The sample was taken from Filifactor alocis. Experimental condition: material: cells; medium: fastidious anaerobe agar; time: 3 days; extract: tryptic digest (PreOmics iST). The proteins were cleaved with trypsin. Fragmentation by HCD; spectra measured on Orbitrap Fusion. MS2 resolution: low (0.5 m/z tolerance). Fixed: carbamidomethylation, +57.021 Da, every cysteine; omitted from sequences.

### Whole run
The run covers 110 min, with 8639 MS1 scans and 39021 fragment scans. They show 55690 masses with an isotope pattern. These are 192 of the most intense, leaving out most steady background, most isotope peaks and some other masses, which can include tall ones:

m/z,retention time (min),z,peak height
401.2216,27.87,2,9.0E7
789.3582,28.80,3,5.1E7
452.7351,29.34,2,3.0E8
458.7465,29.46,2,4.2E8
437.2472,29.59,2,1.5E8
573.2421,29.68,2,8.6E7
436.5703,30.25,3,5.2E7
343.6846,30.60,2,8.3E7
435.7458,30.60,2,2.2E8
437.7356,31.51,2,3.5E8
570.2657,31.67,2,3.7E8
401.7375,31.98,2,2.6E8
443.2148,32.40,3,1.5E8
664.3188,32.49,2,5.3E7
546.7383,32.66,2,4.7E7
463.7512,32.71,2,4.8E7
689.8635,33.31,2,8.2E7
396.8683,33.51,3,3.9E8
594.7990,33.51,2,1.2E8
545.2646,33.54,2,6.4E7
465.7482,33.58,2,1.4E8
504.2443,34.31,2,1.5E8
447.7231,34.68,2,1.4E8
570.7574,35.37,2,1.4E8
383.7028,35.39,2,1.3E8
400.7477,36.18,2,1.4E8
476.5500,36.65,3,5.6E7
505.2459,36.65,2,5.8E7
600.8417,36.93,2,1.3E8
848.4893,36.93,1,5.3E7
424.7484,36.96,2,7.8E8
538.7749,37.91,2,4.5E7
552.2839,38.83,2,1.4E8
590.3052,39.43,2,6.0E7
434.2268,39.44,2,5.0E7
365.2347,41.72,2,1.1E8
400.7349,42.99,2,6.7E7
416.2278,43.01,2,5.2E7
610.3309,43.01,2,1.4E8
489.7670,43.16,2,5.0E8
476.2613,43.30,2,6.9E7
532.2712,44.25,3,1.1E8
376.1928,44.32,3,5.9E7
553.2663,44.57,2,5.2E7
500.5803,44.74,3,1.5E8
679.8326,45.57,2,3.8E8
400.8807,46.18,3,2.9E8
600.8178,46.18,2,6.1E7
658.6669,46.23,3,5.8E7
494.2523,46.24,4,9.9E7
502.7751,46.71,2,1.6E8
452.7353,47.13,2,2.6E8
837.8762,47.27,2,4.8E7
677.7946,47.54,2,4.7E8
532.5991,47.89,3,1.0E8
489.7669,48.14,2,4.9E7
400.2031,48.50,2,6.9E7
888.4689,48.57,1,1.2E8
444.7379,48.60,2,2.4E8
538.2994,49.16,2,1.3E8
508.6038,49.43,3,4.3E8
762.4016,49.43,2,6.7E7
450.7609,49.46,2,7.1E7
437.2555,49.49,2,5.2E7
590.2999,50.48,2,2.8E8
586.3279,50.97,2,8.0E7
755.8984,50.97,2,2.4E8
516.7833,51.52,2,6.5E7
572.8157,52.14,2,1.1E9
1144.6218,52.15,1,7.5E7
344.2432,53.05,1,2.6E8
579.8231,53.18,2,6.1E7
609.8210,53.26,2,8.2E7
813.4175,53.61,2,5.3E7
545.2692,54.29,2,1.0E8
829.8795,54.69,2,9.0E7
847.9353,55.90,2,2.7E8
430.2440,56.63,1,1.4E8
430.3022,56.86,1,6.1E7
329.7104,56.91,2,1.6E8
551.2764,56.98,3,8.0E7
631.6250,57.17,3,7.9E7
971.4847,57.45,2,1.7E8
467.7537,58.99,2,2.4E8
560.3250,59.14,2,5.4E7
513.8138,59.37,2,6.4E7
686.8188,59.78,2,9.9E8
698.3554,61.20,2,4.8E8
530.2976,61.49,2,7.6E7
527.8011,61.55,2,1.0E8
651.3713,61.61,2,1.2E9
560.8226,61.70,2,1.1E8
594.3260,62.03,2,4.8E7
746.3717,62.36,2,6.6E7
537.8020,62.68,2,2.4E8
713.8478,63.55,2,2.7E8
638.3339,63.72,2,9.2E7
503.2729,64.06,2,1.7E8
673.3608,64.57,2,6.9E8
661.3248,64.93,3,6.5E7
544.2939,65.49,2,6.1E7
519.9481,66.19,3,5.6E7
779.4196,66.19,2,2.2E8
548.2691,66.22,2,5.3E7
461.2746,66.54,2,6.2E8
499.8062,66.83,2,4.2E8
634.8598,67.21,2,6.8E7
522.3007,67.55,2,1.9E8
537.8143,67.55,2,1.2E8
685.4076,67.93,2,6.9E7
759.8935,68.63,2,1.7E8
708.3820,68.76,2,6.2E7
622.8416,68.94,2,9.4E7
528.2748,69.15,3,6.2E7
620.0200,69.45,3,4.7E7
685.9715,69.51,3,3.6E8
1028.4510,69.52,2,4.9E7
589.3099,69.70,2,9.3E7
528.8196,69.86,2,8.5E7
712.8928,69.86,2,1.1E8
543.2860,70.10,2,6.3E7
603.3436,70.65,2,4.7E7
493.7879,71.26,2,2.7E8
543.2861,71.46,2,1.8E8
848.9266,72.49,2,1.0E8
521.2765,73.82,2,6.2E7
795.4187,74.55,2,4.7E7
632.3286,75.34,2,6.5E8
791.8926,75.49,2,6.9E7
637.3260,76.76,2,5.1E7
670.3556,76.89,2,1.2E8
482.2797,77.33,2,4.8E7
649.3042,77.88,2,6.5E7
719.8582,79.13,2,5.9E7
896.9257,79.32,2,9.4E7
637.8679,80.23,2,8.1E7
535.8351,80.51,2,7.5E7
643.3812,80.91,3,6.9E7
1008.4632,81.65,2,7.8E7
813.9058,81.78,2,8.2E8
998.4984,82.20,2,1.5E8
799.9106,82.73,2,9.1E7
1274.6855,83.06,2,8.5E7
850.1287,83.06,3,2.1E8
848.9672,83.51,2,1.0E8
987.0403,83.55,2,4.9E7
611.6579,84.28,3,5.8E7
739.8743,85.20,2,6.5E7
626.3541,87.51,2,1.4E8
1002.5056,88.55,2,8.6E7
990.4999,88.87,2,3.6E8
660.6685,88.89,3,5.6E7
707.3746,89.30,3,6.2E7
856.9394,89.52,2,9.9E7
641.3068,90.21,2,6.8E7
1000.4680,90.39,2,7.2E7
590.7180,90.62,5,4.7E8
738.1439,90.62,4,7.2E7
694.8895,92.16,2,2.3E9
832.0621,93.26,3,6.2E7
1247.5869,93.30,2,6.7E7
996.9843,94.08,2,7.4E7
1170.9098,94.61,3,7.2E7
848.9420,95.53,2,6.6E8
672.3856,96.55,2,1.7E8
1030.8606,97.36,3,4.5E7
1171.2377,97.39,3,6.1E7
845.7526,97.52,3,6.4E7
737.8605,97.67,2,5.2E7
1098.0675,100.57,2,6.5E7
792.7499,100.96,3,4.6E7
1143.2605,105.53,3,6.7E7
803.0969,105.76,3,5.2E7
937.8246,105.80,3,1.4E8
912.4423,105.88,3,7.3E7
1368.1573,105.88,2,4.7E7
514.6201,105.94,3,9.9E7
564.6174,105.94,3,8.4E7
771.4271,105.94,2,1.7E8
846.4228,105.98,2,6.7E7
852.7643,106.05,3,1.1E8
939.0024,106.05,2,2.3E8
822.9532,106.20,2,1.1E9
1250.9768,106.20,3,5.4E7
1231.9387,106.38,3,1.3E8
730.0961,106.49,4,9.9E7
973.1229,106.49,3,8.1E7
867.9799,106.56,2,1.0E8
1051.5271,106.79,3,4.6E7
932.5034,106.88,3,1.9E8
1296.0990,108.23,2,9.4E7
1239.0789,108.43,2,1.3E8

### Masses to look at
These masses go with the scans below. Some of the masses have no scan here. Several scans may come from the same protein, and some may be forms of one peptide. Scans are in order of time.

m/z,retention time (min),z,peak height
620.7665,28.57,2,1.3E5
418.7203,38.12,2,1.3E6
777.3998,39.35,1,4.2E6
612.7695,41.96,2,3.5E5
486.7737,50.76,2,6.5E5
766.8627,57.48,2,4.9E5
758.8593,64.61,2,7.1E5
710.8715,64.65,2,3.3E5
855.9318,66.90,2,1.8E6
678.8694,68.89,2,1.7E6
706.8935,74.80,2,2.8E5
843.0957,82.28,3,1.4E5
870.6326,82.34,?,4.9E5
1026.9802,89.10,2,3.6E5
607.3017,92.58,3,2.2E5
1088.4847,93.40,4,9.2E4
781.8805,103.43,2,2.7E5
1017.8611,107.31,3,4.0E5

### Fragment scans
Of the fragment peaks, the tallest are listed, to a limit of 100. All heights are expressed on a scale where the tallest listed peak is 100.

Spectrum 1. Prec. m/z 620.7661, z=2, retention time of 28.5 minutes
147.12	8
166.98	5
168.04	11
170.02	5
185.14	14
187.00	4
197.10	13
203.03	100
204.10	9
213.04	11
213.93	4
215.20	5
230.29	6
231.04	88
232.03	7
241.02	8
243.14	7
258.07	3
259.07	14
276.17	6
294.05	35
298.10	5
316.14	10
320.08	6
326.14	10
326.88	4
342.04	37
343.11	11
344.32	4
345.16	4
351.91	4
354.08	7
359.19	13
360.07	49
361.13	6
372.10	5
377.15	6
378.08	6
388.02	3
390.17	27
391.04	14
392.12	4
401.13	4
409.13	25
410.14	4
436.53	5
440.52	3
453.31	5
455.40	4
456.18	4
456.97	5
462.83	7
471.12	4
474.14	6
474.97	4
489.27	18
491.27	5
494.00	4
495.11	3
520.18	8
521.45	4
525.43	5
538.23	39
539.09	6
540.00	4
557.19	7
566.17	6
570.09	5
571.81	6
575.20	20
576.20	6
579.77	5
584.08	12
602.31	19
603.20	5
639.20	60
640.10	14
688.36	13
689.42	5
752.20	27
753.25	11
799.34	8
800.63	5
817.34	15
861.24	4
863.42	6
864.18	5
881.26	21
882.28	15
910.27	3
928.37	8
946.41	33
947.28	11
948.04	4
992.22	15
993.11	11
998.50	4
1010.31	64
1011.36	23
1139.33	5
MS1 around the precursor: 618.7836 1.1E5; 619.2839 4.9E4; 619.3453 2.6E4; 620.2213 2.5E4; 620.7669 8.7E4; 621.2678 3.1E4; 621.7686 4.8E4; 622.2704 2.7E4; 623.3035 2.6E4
Suggested sequence: TEEELTEDM[Oxidation]K [99%]
Identified fragments:
* 147.12 = y1+
* 294.05 = y2+
* 409.13 = y3+
* 538.23 = y4+
* 639.20 = y5+
* 752.20 = y6+
* 881.26 = y7+
* 1010.31 = y8+
* 1139.33 = y9+
* 231.04 = b2+
* 360.07 = b3+
* 489.27 = b4+
* 602.31 = b5+
* 276.17 = y2-H2O+
* 520.18 = y4-H2O+
* 213.04 = b2-H2O+
* 342.04 = b3-H2O+
* 471.12 = b4-H2O+
* 584.08 = b5-H2O+
* 203.03 = a2+
* 361.13 = b3+ iso1
* 410.14 = y3+ iso1
* 539.09 = y4+ iso1
* 603.20 = b5+ iso1
* 640.10 = y5+ iso1
* 753.25 = y6+ iso1
* 882.28 = y7+ iso1
* 1011.36 = y8+ iso1

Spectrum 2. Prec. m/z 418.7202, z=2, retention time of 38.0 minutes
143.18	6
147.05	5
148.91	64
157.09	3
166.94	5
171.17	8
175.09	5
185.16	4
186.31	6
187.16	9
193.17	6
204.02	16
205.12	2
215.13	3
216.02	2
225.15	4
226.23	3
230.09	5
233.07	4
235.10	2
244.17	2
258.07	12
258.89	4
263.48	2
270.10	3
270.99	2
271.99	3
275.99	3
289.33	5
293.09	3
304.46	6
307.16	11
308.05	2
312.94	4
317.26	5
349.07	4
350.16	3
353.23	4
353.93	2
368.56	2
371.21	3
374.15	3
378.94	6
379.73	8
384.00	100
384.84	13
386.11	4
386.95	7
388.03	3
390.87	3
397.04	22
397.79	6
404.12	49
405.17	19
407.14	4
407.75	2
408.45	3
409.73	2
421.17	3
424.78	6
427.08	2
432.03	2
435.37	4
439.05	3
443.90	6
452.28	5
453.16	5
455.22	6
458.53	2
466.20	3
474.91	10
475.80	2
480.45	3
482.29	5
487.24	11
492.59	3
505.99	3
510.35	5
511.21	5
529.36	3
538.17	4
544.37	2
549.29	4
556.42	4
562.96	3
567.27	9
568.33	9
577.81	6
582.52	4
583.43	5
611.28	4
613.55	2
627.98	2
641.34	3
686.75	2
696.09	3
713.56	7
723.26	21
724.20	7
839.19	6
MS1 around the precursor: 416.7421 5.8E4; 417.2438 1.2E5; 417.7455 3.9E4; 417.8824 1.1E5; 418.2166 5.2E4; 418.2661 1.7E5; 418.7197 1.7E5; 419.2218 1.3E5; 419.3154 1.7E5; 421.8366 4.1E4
Suggested sequence: LGVYPCK [90%]
Identified fragments:
* 147.05 = y1+
* 307.16 = y2+
* 404.12 = y3+
* 567.27 = y4+
* 723.26 = y6+
* 171.17 = b2+
* 270.10 = b3+
* 143.18 = a2+
* 405.17 = y3+ iso1
* 724.20 = y6+ iso1

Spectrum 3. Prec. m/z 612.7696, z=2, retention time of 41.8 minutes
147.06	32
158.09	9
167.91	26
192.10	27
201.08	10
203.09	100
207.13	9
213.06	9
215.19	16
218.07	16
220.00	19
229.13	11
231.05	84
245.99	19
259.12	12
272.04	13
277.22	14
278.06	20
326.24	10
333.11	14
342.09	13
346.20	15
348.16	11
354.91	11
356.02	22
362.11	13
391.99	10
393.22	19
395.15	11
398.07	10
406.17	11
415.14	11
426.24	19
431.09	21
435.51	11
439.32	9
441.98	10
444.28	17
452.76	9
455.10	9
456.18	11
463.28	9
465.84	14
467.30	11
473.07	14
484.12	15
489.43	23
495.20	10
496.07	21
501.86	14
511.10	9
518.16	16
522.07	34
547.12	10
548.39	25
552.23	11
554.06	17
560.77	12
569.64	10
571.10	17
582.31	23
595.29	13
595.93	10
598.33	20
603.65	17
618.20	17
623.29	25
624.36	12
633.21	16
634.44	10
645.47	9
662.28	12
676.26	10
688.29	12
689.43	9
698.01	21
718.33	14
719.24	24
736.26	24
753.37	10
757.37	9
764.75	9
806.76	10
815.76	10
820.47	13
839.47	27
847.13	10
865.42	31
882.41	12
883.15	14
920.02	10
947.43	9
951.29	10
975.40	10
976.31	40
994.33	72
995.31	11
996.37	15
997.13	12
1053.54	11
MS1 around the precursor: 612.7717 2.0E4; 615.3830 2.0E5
Against scan 1, this peptide measures about 15.99 Da lighter. Shared peaks include scan 1's b2+ and y1+. Shifted by that mass: scan 1's y2+ to 278.06, y3+ to 393.22, y4+ to 522.07, y5+ to 623.29, y6+ to 736.26.
Suggested sequence: TEEELTEDMK [99%]
Identified fragments:
* 147.06 = y1+
* 278.06 = y2+
* 393.22 = y3+
* 522.07 = y4+
* 623.29 = y5+
* 736.26 = y6+
* 865.42 = y7+
* 994.33 = y8+
* 231.05 = b2+
* 947.43 = b8+
* 213.06 = b2-H2O+
* 342.09 = b3-H2O+
* 203.09 = a2+
* 603.65 = precursor-H2O++
* 624.36 = y5+ iso1
* 995.31 = y8+ iso1

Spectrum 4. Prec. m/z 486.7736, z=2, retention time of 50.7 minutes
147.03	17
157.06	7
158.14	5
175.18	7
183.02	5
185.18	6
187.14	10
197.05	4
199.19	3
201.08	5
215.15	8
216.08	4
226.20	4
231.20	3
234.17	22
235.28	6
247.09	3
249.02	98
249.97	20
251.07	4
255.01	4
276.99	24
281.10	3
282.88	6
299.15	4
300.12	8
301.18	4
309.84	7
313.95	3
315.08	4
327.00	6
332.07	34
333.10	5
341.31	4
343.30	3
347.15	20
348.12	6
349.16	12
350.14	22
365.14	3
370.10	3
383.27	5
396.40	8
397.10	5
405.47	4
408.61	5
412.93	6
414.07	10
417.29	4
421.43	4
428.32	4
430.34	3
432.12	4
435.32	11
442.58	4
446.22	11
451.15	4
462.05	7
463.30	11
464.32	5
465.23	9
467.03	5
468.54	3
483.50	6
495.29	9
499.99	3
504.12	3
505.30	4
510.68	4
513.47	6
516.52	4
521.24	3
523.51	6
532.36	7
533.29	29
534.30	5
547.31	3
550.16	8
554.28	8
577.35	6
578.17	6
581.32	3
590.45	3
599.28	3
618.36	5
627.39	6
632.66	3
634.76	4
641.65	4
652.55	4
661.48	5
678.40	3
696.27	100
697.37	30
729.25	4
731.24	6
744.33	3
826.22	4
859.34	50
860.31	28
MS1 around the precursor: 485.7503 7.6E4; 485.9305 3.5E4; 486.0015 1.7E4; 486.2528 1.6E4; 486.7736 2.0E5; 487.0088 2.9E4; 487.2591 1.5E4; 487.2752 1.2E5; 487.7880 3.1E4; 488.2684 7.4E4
Suggested sequence: IYYSVISK [99%]
Identified fragments:
* 147.03 = y1+
* 234.17 = y2+
* 347.15 = y3+
* 446.22 = y4+
* 533.29 = y5+
* 696.27 = y6+
* 349.16 = y6++
* 859.34 = y7+
* 276.99 = b2+
* 249.02 = a2+
* 534.30 = y5+ iso1
* 697.37 = y6+ iso1
* 860.31 = y7+ iso1

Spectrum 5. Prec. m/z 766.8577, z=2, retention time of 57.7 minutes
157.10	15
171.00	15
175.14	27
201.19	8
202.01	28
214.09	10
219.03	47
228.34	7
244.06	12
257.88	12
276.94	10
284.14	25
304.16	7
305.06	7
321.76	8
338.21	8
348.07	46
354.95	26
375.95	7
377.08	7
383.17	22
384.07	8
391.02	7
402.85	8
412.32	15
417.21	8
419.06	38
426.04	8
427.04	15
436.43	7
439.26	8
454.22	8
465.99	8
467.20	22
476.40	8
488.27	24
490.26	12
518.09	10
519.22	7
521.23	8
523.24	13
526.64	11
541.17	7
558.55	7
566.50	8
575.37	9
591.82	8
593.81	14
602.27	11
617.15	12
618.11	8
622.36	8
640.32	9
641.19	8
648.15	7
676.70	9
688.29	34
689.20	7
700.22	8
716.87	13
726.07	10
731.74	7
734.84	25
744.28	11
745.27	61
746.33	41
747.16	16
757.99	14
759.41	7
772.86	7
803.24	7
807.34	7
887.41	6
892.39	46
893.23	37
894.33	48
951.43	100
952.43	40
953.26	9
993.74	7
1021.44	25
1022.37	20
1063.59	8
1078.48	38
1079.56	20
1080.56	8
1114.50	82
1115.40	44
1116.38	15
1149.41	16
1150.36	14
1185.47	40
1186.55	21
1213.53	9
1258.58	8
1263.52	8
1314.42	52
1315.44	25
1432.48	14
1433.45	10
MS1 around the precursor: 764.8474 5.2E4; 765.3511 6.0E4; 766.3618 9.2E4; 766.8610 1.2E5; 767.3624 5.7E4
Suggested sequence: AM[Oxidation]EAYGSNLIYER [99%]
Identified fragments:
* 175.14 = y1+
* 304.16 = y2+
* 467.20 = y3+
* 807.34 = y6+
* 894.33 = y7+
* 951.43 = y8+
* 476.40 = y8++
* 1114.50 = y9+
* 1185.47 = y10+
* 1314.42 = y11+
* 219.03 = b2+
* 348.07 = b3+
* 419.06 = b4+
* 157.10 = y1-H2O+
* 391.02 = a4+
* 757.99 = precursor-H2O++
* 952.43 = y8+ iso1
* 1115.40 = y9+ iso1
* 1186.55 = y10+ iso1
* 1315.44 = y11+ iso1

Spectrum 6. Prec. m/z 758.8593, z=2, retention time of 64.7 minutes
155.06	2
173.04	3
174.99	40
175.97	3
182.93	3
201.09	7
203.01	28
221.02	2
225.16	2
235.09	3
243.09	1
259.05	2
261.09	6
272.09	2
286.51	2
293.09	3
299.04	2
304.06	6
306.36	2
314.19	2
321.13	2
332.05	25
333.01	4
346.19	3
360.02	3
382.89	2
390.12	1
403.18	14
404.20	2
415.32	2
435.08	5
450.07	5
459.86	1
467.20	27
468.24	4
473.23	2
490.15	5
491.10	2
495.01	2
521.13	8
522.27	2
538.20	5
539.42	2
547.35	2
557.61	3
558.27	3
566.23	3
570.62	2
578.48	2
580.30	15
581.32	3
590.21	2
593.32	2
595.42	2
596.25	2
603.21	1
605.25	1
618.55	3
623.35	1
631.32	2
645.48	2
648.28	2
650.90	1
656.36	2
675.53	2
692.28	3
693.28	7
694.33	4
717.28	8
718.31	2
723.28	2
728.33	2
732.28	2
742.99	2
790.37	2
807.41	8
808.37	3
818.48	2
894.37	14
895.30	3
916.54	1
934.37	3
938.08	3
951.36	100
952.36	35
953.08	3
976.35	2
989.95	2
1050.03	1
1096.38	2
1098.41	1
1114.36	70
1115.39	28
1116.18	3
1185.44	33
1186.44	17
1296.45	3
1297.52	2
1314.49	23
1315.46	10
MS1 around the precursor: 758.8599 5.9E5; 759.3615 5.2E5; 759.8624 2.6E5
Against scan 5, the neutral mass is about 16.00 Da lighter. Shared peaks include that scan's y3+, y6+, y7+, y8+, y9+, y10+ and y11+. Shifted by that mass: that scan's b2+ to 203.01, b3+ to 332.05, b4+ to 403.18.
Suggested sequence: AMEAYGSNLIYER [99%]
Identified fragments:
* 467.20 = y3+
* 580.30 = y4+
* 693.28 = y5+
* 807.41 = y6+
* 894.37 = y7+
* 951.36 = y8+
* 1114.36 = y9+
* 1185.44 = y10+
* 593.32 = y10++
* 1314.49 = y11+
* 203.01 = b2+
* 332.05 = b3+
* 403.18 = b4+
* 566.23 = b5+
* 450.07 = y3-NH3+
* 934.37 = y8-NH3+
* 1296.45 = y11-H2O+
* 692.28 = b7-H2O+
* 538.20 = a5+
* 174.99 = y1+ or a2+
* 404.20 = b4+ iso1
* 468.24 = y3+ iso1
* 581.32 = y4+ iso1
* 808.37 = y6+ iso1
* 895.30 = y7+ iso1
* 952.36 = y8+ iso1
* 1115.39 = y9+ iso1
* 1186.44 = y10+ iso1
* 1315.46 = y11+ iso1

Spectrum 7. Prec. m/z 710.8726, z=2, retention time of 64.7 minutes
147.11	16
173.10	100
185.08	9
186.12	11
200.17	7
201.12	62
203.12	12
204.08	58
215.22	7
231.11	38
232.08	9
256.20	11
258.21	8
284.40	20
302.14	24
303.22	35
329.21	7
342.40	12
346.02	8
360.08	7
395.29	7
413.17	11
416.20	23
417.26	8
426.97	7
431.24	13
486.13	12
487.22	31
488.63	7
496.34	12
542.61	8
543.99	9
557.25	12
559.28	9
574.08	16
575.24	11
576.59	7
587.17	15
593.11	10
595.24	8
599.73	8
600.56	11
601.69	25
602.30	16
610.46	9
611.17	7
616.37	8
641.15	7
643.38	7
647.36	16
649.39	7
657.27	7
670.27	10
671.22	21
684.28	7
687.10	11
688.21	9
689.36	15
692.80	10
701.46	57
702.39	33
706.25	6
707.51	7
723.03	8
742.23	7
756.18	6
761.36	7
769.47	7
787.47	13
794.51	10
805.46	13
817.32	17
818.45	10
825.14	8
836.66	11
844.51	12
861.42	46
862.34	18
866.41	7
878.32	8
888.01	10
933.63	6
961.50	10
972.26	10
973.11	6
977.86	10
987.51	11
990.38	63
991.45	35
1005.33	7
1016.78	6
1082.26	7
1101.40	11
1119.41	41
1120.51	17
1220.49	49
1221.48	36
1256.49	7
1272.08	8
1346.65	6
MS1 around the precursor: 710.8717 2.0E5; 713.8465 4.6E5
Suggested sequence: SLTEECTIALVGK [99%]
Identified fragments:
* 147.11 = y1+
* 204.08 = y2+
* 303.22 = y3+
* 416.20 = y4+
* 487.22 = y5+
* 600.56 = y6+
* 701.46 = y7+
* 861.42 = y8+
* 990.38 = y9+
* 1119.41 = y10+
* 1220.49 = y11+
* 201.12 = b2+
* 302.14 = b3+
* 431.24 = b4+
* 1005.33 = b9+
* 186.12 = y2-H2O+
* 684.28 = y7-NH3+
* 413.17 = b4-H2O+
* 987.51 = b9-H2O+
* 1256.49 = b12-H2O+
* 173.10 = a2+
* 417.26 = y4+ iso1
* 702.39 = y7+ iso1
* 862.34 = y8+ iso1
* 991.45 = y9+ iso1
* 1120.51 = y10+ iso1
* 1221.48 = y11+ iso1

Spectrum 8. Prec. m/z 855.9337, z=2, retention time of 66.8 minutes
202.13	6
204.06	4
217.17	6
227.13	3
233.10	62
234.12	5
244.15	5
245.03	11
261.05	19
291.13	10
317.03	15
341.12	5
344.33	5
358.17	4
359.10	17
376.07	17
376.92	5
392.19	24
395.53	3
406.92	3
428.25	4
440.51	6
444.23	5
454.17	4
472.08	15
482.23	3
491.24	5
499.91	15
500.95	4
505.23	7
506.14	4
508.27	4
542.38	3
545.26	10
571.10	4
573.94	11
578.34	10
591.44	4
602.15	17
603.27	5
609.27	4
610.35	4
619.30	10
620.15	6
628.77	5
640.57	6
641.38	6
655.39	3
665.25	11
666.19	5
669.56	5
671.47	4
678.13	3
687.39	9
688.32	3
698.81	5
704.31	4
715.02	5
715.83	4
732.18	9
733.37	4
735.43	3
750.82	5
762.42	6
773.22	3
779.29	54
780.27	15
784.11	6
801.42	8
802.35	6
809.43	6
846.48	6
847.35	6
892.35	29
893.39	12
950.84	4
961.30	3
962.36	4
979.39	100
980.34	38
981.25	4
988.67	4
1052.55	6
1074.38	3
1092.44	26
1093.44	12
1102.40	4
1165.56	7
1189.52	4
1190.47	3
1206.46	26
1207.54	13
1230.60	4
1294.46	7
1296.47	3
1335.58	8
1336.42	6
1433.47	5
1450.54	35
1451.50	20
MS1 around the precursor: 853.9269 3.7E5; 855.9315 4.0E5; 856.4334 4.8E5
Suggested sequence: FIDENLSINSSVTSGK [99%]
Identified fragments:
* 204.06 = y2+
* 291.13 = y3+
* 392.19 = y4+
* 491.24 = y5+
* 578.34 = y6+
* 665.25 = y7+
* 779.29 = y8+
* 892.35 = y9+
* 979.39 = y10+
* 1092.44 = y11+
* 1206.46 = y12+
* 1335.58 = y13+
* 1450.54 = y14+
* 261.05 = b2+
* 376.07 = b3+
* 505.23 = b4+
* 619.30 = b5+
* 732.18 = b6+
* 961.30 = y10-H2O+
* 962.36 = y10-NH3+
* 1074.38 = y11-H2O+
* 1189.52 = y12-NH3+
* 358.17 = b3-H2O+
* 359.10 = b3-NH3+
* 602.15 = b5-NH3+
* 801.42 = b7-H2O+
* 233.10 = a2+
* 704.31 = a6+
* 376.92 = b3+ iso1
* 603.27 = b5-NH3+ iso1
* 666.19 = y7+ iso1
* 733.37 = b6+ iso1
* 780.27 = y8+ iso1
* 893.39 = y9+ iso1
* 980.34 = y10+ iso1
* 1093.44 = y11+ iso1
* 1190.47 = y12-NH3+ iso1
* 1207.54 = y12+ iso1
* 1336.42 = y13+ iso1
* 1451.50 = y14+ iso1

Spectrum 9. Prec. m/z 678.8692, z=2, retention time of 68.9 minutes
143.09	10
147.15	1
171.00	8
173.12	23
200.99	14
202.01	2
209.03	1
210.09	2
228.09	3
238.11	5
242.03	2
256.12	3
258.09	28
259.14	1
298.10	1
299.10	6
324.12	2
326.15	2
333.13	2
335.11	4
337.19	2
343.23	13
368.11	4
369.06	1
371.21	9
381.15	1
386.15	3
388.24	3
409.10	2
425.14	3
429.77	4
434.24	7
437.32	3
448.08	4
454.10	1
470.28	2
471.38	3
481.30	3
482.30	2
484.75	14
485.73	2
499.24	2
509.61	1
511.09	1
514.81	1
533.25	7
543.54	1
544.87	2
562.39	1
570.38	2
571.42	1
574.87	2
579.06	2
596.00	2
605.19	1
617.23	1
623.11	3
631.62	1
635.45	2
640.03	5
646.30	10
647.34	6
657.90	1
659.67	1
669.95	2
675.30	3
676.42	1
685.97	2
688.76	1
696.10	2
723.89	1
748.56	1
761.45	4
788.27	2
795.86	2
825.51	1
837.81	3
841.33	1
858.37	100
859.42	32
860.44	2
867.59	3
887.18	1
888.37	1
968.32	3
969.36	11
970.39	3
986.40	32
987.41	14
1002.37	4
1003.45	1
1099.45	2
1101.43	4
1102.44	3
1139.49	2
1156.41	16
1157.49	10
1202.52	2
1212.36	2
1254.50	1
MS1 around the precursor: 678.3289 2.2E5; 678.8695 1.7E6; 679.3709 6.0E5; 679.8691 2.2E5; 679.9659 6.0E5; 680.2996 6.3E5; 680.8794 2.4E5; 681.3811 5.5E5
Suggested sequence: SIGIQPDIVVCR [99%]
Identified fragments:
* 335.11 = y2+
* 434.24 = y3+
* 533.25 = y4+
* 646.30 = y5+
* 761.45 = y6+
* 858.37 = y7+
* 429.77 = y7++
* 986.40 = y8+
* 1099.45 = y9+
* 1156.41 = y10+
* 635.45 = y11++
* 200.99 = b2+
* 258.09 = b3+
* 371.21 = b4+
* 499.24 = b5+
* 969.36 = y8-NH3+
* 484.75 = y8-H2O++
* 1139.49 = y10-NH3+
* 481.30 = b5-H2O+
* 173.12 = a2+
* 343.23 = a4+
* 669.95 = precursor-H2O++
* 859.42 = y7+ iso1
* 970.39 = y8-NH3+ iso1
* 987.41 = y8+ iso1
* 1157.49 = y10+ iso1

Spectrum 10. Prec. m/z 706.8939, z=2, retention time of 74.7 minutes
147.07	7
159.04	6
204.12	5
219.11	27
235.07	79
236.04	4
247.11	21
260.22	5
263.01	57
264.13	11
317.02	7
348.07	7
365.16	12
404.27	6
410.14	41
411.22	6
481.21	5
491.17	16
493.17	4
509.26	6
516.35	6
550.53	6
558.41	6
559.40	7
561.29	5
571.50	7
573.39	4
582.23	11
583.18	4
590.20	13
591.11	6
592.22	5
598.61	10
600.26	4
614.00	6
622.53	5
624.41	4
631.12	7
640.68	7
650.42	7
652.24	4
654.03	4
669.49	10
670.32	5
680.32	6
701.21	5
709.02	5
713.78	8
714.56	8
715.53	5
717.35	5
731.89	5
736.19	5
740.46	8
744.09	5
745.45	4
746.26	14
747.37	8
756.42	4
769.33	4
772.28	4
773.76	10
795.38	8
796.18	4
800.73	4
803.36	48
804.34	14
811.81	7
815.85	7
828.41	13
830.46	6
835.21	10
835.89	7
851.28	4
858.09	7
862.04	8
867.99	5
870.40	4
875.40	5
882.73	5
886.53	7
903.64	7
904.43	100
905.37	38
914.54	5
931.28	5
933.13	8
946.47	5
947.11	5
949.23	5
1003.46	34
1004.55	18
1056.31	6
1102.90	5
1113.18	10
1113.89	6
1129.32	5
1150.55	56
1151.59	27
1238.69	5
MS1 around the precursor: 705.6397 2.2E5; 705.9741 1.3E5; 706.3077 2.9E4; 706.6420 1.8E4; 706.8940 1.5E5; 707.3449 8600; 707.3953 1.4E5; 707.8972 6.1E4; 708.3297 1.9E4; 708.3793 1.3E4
Suggested sequence: YVFVTGGVVSSLGK [99%]
Identified fragments:
* 147.07 = y1+
* 204.12 = y2+
* 317.02 = y3+
* 404.27 = y4+
* 590.20 = y6+
* 746.26 = y8+
* 803.36 = y9+
* 904.43 = y10+
* 1003.46 = y11+
* 1150.55 = y12+
* 263.01 = b2+
* 410.14 = b3+
* 509.26 = b4+
* 235.07 = a2+
* 481.21 = a4+
* 582.23 = a5+
* 795.38 = a8+
* 491.17 = y5+ or b4-H2O+
* 411.22 = b3+ iso1
* 591.11 = y6+ iso1
* 747.37 = y8+ iso1
* 804.34 = y9+ iso1
* 905.37 = y10+ iso1
* 1004.55 = y11+ iso1
* 1151.59 = y12+ iso1

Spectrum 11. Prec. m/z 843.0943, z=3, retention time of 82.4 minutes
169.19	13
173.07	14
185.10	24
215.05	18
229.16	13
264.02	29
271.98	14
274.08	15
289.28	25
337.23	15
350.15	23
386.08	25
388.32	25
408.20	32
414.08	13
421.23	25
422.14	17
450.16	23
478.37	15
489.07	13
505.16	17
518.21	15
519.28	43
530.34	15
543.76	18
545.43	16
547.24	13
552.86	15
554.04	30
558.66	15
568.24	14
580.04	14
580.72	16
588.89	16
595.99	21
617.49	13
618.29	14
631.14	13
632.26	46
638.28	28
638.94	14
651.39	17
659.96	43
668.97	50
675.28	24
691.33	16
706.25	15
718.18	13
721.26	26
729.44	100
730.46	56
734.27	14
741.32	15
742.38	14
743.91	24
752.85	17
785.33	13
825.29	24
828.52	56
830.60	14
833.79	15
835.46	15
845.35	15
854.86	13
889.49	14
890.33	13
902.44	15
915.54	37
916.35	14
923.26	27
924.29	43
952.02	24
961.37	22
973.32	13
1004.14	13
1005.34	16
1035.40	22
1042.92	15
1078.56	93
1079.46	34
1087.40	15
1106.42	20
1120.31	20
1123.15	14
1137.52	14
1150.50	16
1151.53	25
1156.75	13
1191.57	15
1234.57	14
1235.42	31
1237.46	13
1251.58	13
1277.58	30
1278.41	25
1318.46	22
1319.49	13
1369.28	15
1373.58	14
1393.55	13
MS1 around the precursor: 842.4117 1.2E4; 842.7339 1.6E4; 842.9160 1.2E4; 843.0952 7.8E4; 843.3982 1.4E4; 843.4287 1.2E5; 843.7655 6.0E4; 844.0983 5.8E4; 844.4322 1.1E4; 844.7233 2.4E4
Suggested sequence: PNHVVQNMDAETLYSVPLMLQK [99%]
Identified fragments:
* 388.32 = y3+
* 519.28 = y4+
* 632.26 = y5+
* 729.44 = y6+
* 828.52 = y7+
* 915.54 = y8+
* 1078.56 = y9+
* 547.24 = b5+
* 675.28 = b6+
* 1035.40 = b9+
* 518.21 = b9++
* 1106.42 = b10+
* 1235.42 = b11+
* 618.29 = b11++
* 668.97 = b12++
* 902.44 = b8-H2O+
* 659.96 = b12-H2O++
* 1191.57 = y10+ or b21++
* 730.46 = y6+ iso1
* 916.35 = y8+ iso1
* 1079.46 = y9+ iso1

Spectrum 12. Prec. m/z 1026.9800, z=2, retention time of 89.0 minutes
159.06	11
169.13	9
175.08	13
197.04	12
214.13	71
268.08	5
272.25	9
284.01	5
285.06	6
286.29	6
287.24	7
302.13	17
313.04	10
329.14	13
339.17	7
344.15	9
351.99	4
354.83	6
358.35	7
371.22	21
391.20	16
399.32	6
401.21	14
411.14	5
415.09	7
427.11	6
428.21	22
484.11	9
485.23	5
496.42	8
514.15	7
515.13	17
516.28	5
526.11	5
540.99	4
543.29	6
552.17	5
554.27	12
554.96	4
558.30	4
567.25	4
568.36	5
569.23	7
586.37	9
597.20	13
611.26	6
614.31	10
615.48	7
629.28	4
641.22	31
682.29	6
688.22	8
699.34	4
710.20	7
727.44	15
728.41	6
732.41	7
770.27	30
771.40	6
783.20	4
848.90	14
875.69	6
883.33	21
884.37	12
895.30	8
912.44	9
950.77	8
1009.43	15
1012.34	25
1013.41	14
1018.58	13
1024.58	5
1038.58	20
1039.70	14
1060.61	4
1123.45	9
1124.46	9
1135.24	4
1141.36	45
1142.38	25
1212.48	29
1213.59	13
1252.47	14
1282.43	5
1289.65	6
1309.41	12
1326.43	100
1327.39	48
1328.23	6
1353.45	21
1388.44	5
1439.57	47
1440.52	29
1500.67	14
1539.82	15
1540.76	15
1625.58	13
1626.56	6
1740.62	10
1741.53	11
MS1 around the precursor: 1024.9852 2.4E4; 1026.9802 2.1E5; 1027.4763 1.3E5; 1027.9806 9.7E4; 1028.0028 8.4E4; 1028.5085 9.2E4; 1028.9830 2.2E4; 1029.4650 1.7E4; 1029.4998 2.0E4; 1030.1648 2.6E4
Suggested sequence: VNVDWINAEEIESYTDR [99%]
Identified fragments:
* 175.08 = y1+
* 391.20 = y3+
* 554.27 = y4+
* 641.22 = y5+
* 770.27 = y6+
* 883.33 = y7+
* 1012.34 = y8+
* 1141.36 = y9+
* 1212.48 = y10+
* 1326.43 = y11+
* 1439.57 = y12+
* 1625.58 = y13+
* 1740.62 = y14+
* 214.13 = b2+
* 313.04 = b3+
* 428.21 = b4+
* 614.31 = b5+
* 727.44 = b6+
* 912.44 = b8+
* 1123.45 = y9-H2O+
* 1124.46 = y9-NH3+
* 1309.41 = y11-NH3+
* 197.04 = b2-NH3+
* 411.14 = b4-NH3+
* 597.20 = b5-NH3+
* 710.20 = b6-NH3+
* 895.30 = b8-NH3+
* 1024.58 = b9-NH3+
* 285.06 = a3+
* 586.37 = a5+
* 699.34 = a6+
* 159.06 = immonium W
* 728.41 = b6+ iso1
* 771.40 = y6+ iso1
* 884.37 = y7+ iso1
* 1013.41 = y8+ iso1
* 1142.38 = y9+ iso1
* 1213.59 = y10+ iso1
* 1327.39 = y11+ iso1
* 1440.52 = y12+ iso1
* 1626.56 = y13+ iso1
* 1741.53 = y14+ iso1

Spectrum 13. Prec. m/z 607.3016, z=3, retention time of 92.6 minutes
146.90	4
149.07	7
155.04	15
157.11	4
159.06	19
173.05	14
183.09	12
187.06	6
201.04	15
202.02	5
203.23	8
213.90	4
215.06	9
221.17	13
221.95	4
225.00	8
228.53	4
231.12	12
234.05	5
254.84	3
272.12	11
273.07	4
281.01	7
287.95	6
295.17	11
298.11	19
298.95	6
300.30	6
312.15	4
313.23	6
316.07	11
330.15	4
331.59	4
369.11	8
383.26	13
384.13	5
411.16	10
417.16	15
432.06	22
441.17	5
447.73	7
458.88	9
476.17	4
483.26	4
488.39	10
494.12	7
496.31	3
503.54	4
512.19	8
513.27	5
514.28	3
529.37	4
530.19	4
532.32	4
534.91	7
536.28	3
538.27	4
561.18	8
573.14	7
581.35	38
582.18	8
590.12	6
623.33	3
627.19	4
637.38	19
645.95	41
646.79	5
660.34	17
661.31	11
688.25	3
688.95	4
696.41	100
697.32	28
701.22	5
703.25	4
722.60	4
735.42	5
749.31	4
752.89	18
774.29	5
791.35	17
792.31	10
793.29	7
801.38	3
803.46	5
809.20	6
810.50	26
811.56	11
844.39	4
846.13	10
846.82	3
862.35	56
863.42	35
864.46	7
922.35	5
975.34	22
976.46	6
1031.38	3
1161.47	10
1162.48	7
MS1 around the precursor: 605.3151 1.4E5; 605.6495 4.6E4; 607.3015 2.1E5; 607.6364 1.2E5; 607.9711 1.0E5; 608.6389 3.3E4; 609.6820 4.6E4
Suggested sequence: EADLTEWIAMVEREK [99%]
Identified fragments:
* 561.18 = y4+
* 660.34 = y5+
* 791.35 = y6+
* 862.35 = y7+
* 975.34 = y8+
* 488.39 = y8++
* 1161.47 = y9+
* 581.35 = y9++
* 645.95 = y10++
* 696.41 = y11++
* 752.89 = y12++
* 810.50 = y13++
* 846.13 = y14++
* 201.04 = b2+
* 316.07 = b3+
* 774.29 = y6-NH3+
* 183.09 = b2-H2O+
* 298.11 = b3-H2O+
* 411.16 = b4-H2O+
* 512.19 = b5-H2O+
* 173.05 = a2+
* 432.06 = y3+ or y7++
* 159.06 = immonium W
* 792.31 = y6+ iso1
* 863.42 = y7+ iso1
* 976.46 = y8+ iso1
* 1162.48 = y9+ iso1

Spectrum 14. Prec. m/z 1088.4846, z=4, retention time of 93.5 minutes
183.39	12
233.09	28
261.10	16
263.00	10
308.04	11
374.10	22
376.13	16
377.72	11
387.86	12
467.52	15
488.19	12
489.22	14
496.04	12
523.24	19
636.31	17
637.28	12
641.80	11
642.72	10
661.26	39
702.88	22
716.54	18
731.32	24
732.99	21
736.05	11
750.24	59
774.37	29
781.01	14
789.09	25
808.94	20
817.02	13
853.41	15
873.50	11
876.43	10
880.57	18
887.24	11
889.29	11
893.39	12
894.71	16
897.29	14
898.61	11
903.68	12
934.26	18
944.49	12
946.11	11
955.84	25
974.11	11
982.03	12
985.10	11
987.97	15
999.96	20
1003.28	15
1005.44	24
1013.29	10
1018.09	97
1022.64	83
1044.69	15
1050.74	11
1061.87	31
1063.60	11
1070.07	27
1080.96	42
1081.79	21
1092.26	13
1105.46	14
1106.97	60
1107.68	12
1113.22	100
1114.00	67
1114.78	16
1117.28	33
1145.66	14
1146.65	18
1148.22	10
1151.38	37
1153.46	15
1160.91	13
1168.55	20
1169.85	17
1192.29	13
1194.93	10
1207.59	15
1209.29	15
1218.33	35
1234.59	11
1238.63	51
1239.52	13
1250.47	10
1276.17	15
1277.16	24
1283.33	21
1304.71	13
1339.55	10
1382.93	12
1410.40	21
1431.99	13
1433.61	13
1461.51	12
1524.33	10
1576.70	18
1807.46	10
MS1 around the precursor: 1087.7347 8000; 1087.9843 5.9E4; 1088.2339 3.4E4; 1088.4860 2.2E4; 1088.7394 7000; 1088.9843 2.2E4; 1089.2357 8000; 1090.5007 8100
Suggested sequence: FDPYLNFDPGTMSPYQHGEVFVTEDGGETDLDLGHYER at M+3 [80%]; else FDPYLN[Deamidated]FDPGTMSPYQHGEVFVTEDGGETDLDLGHYER at M+2 [15%]
Deamidation and a 13C precursor both add about 1 Da.
Identified fragments for the first candidate:
* 661.26 = y5+
* 774.37 = y6+
* 387.86 = y6++
* 889.29 = y7+
* 1117.28 = y9+
* 1218.33 = y10+
* 702.88 = y12++
* 1461.51 = y13+
* 731.32 = y13++
* 1576.70 = y14+
* 853.41 = y15++
* 1169.85 = y21++
* 1431.99 = y25++
* 1061.87 = y28+++
* 1113.22 = y30+++
* 1151.38 = y31+++
* 1276.17 = y34+++
* 263.00 = b2+
* 523.24 = b4+
* 636.31 = b5+
* 750.24 = b6+
* 897.29 = b7+
* 1250.47 = b11-NH3+

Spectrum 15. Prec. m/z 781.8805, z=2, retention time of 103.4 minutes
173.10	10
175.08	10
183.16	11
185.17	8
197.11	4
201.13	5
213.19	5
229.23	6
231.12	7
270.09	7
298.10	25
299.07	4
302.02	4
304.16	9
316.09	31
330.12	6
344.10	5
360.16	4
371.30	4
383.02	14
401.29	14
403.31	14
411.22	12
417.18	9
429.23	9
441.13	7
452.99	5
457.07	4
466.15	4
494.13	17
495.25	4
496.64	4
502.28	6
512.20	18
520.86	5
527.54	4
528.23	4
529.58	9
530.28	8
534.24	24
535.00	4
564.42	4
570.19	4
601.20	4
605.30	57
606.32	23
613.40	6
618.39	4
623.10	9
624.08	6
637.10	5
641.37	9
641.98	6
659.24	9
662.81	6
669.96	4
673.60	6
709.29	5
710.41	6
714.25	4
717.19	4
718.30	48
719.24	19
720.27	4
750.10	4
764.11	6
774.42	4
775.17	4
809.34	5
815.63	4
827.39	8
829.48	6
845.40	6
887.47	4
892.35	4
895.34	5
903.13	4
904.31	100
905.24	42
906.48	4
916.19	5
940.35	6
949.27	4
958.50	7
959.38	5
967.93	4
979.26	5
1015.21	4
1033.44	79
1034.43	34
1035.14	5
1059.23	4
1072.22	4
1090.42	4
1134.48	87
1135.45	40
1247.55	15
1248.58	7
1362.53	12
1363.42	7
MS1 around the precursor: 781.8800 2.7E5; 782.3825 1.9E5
Relative to scan 13, this peptide measures about 257.14 Da lighter. Recurring here: that scan's b2+ and b3+. Moved by the same mass: that scan's y4+ to 304.16 (y2+ here), y5+ to 403.31 (y3+ here), y6+ to 534.24 (y4+ here), y7+ to 605.30 (y5+ here), y8+ to 718.30 (y6+ here).
Suggested sequence: EADLTEWIAMVER [99%]
Identified fragments:
* 175.08 = y1+
* 304.16 = y2+
* 403.31 = y3+
* 534.24 = y4+
* 605.30 = y5+
* 718.30 = y6+
* 904.31 = y7+
* 1033.44 = y8+
* 1134.48 = y9+
* 1247.55 = y10+
* 1362.53 = y11+
* 201.13 = b2+
* 316.09 = b3+
* 429.23 = b4+
* 530.28 = b5+
* 659.24 = b6+
* 845.40 = b7+
* 958.50 = b8+
* 887.47 = y7-NH3+
* 183.16 = b2-H2O+
* 298.10 = b3-H2O+
* 411.22 = b4-H2O+
* 512.20 = b5-H2O+
* 827.39 = b7-H2O+
* 940.35 = b8-H2O+
* 173.10 = a2+
* 502.28 = a5+
* 606.32 = y5+ iso1
* 719.24 = y6+ iso1
* 905.24 = y7+ iso1
* 959.38 = b8+ iso1
* 1034.43 = y8+ iso1
* 1135.45 = y9+ iso1
* 1248.58 = y10+ iso1
* 1363.42 = y11+ iso1

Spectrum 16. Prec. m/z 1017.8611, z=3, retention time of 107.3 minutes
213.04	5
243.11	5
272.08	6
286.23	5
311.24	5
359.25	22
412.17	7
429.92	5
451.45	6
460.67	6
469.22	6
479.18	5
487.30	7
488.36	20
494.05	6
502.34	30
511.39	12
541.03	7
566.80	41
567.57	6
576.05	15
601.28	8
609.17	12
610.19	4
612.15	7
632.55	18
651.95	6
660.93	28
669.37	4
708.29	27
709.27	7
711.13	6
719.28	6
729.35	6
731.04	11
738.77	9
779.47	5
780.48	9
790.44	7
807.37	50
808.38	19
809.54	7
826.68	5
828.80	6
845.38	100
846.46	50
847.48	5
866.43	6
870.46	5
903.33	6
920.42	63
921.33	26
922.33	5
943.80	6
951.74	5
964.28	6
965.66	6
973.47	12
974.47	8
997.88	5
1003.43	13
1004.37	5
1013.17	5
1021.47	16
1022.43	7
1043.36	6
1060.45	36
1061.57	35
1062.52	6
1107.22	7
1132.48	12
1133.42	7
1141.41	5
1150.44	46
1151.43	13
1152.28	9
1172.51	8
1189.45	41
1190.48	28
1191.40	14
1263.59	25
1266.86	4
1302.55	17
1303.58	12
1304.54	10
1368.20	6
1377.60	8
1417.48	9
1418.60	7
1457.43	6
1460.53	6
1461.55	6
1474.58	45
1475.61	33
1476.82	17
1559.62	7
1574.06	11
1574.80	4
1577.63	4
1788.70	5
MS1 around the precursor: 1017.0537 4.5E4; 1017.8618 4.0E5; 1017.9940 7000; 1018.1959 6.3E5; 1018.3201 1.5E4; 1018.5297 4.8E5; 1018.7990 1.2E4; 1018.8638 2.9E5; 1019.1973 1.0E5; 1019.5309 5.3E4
Suggested sequence: HNELDVVITEIGGTVGDIESQPFLEAIR [99%]
Identified fragments:
* 359.25 = y3+
* 488.36 = y4+
* 601.28 = y5+
* 845.38 = y7+
* 973.47 = y8+
* 487.30 = y8++
* 1060.45 = y9+
* 1189.45 = y10+
* 1302.55 = y11+
* 1417.48 = y12+
* 1474.58 = y13+
* 494.05 = b4+
* 609.17 = b5+
* 708.29 = b6+
* 807.37 = b7+
* 920.42 = b8+
* 460.67 = b8++
* 1021.47 = b9+
* 511.39 = b9++
* 1150.44 = b10+
* 576.05 = b10++
* 1263.59 = b11+
* 632.55 = b11++
* 660.93 = b12++
* 1377.60 = b13+
* 1577.63 = b15+
* 903.33 = b8-NH3+
* 1003.43 = b9-H2O+
* 1132.48 = b10-H2O+
* 731.04 = b14-H2O++
* 780.48 = b15-H2O++
* 610.19 = b5+ iso1
* 808.38 = b7+ iso1
* 846.46 = y7+ iso1
* 921.33 = b8+ iso1
* 974.47 = y8+ iso1
* 1022.43 = b9+ iso1
* 1151.43 = b10+ iso1
* 1190.48 = y10+ iso1
* 1303.58 = y11+ iso1
* 1418.60 = y12+ iso1
* 1475.61 = y13+ iso1

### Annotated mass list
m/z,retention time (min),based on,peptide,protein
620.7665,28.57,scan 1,TEEELTEDM[Oxidation]K,pyrG
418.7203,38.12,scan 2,LGVYPCK,pyrG
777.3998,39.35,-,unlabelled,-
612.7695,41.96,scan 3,TEEELTEDMK,pyrG
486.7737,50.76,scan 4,IYYSVISK,pyrG
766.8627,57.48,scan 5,AM[Oxidation]EAYGSNLIYER,pyrG
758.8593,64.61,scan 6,AMEAYGSNLIYER,pyrG
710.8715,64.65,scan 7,SLTEECTIALVGK,pyrG
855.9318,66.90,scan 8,FIDENLSINSSVTSGK,pyrG
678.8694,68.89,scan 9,SIGIQPDIVVCR,pyrG
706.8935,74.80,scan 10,YVFVTGGVVSSLGK,pyrG
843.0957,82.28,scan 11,PNHVVQNMDAETLYSVPLMLQK,pyrG
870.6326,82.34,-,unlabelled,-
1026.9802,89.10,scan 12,VNVDWINAEEIESYTDR,pyrG
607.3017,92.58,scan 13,EADLTEWIAMVEREK,pyrG
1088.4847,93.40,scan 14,FDPYLNFDPGTMSPYQHGEVFVTEDGGETDLDLGHYER at M+3 (uncertain),pyrG
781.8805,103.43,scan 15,EADLTEWIAMVER,pyrG
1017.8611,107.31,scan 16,HNELDVVITEIGGTVGDIESQPFLEAIR,pyrG

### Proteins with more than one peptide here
- Scans 1, 2, 3, 4, 5, 6, 7, 8, 9, 10, 11, 12, 13, 14, 15 and 16: 14 peptides of CTP synthase (pyrG, D6GSP4). These scans cover residues 4-17, 40-101, 132-159, 201-222, 233-254, 271-298, 324-340, 435-441 and 448-460 of its 533 residues.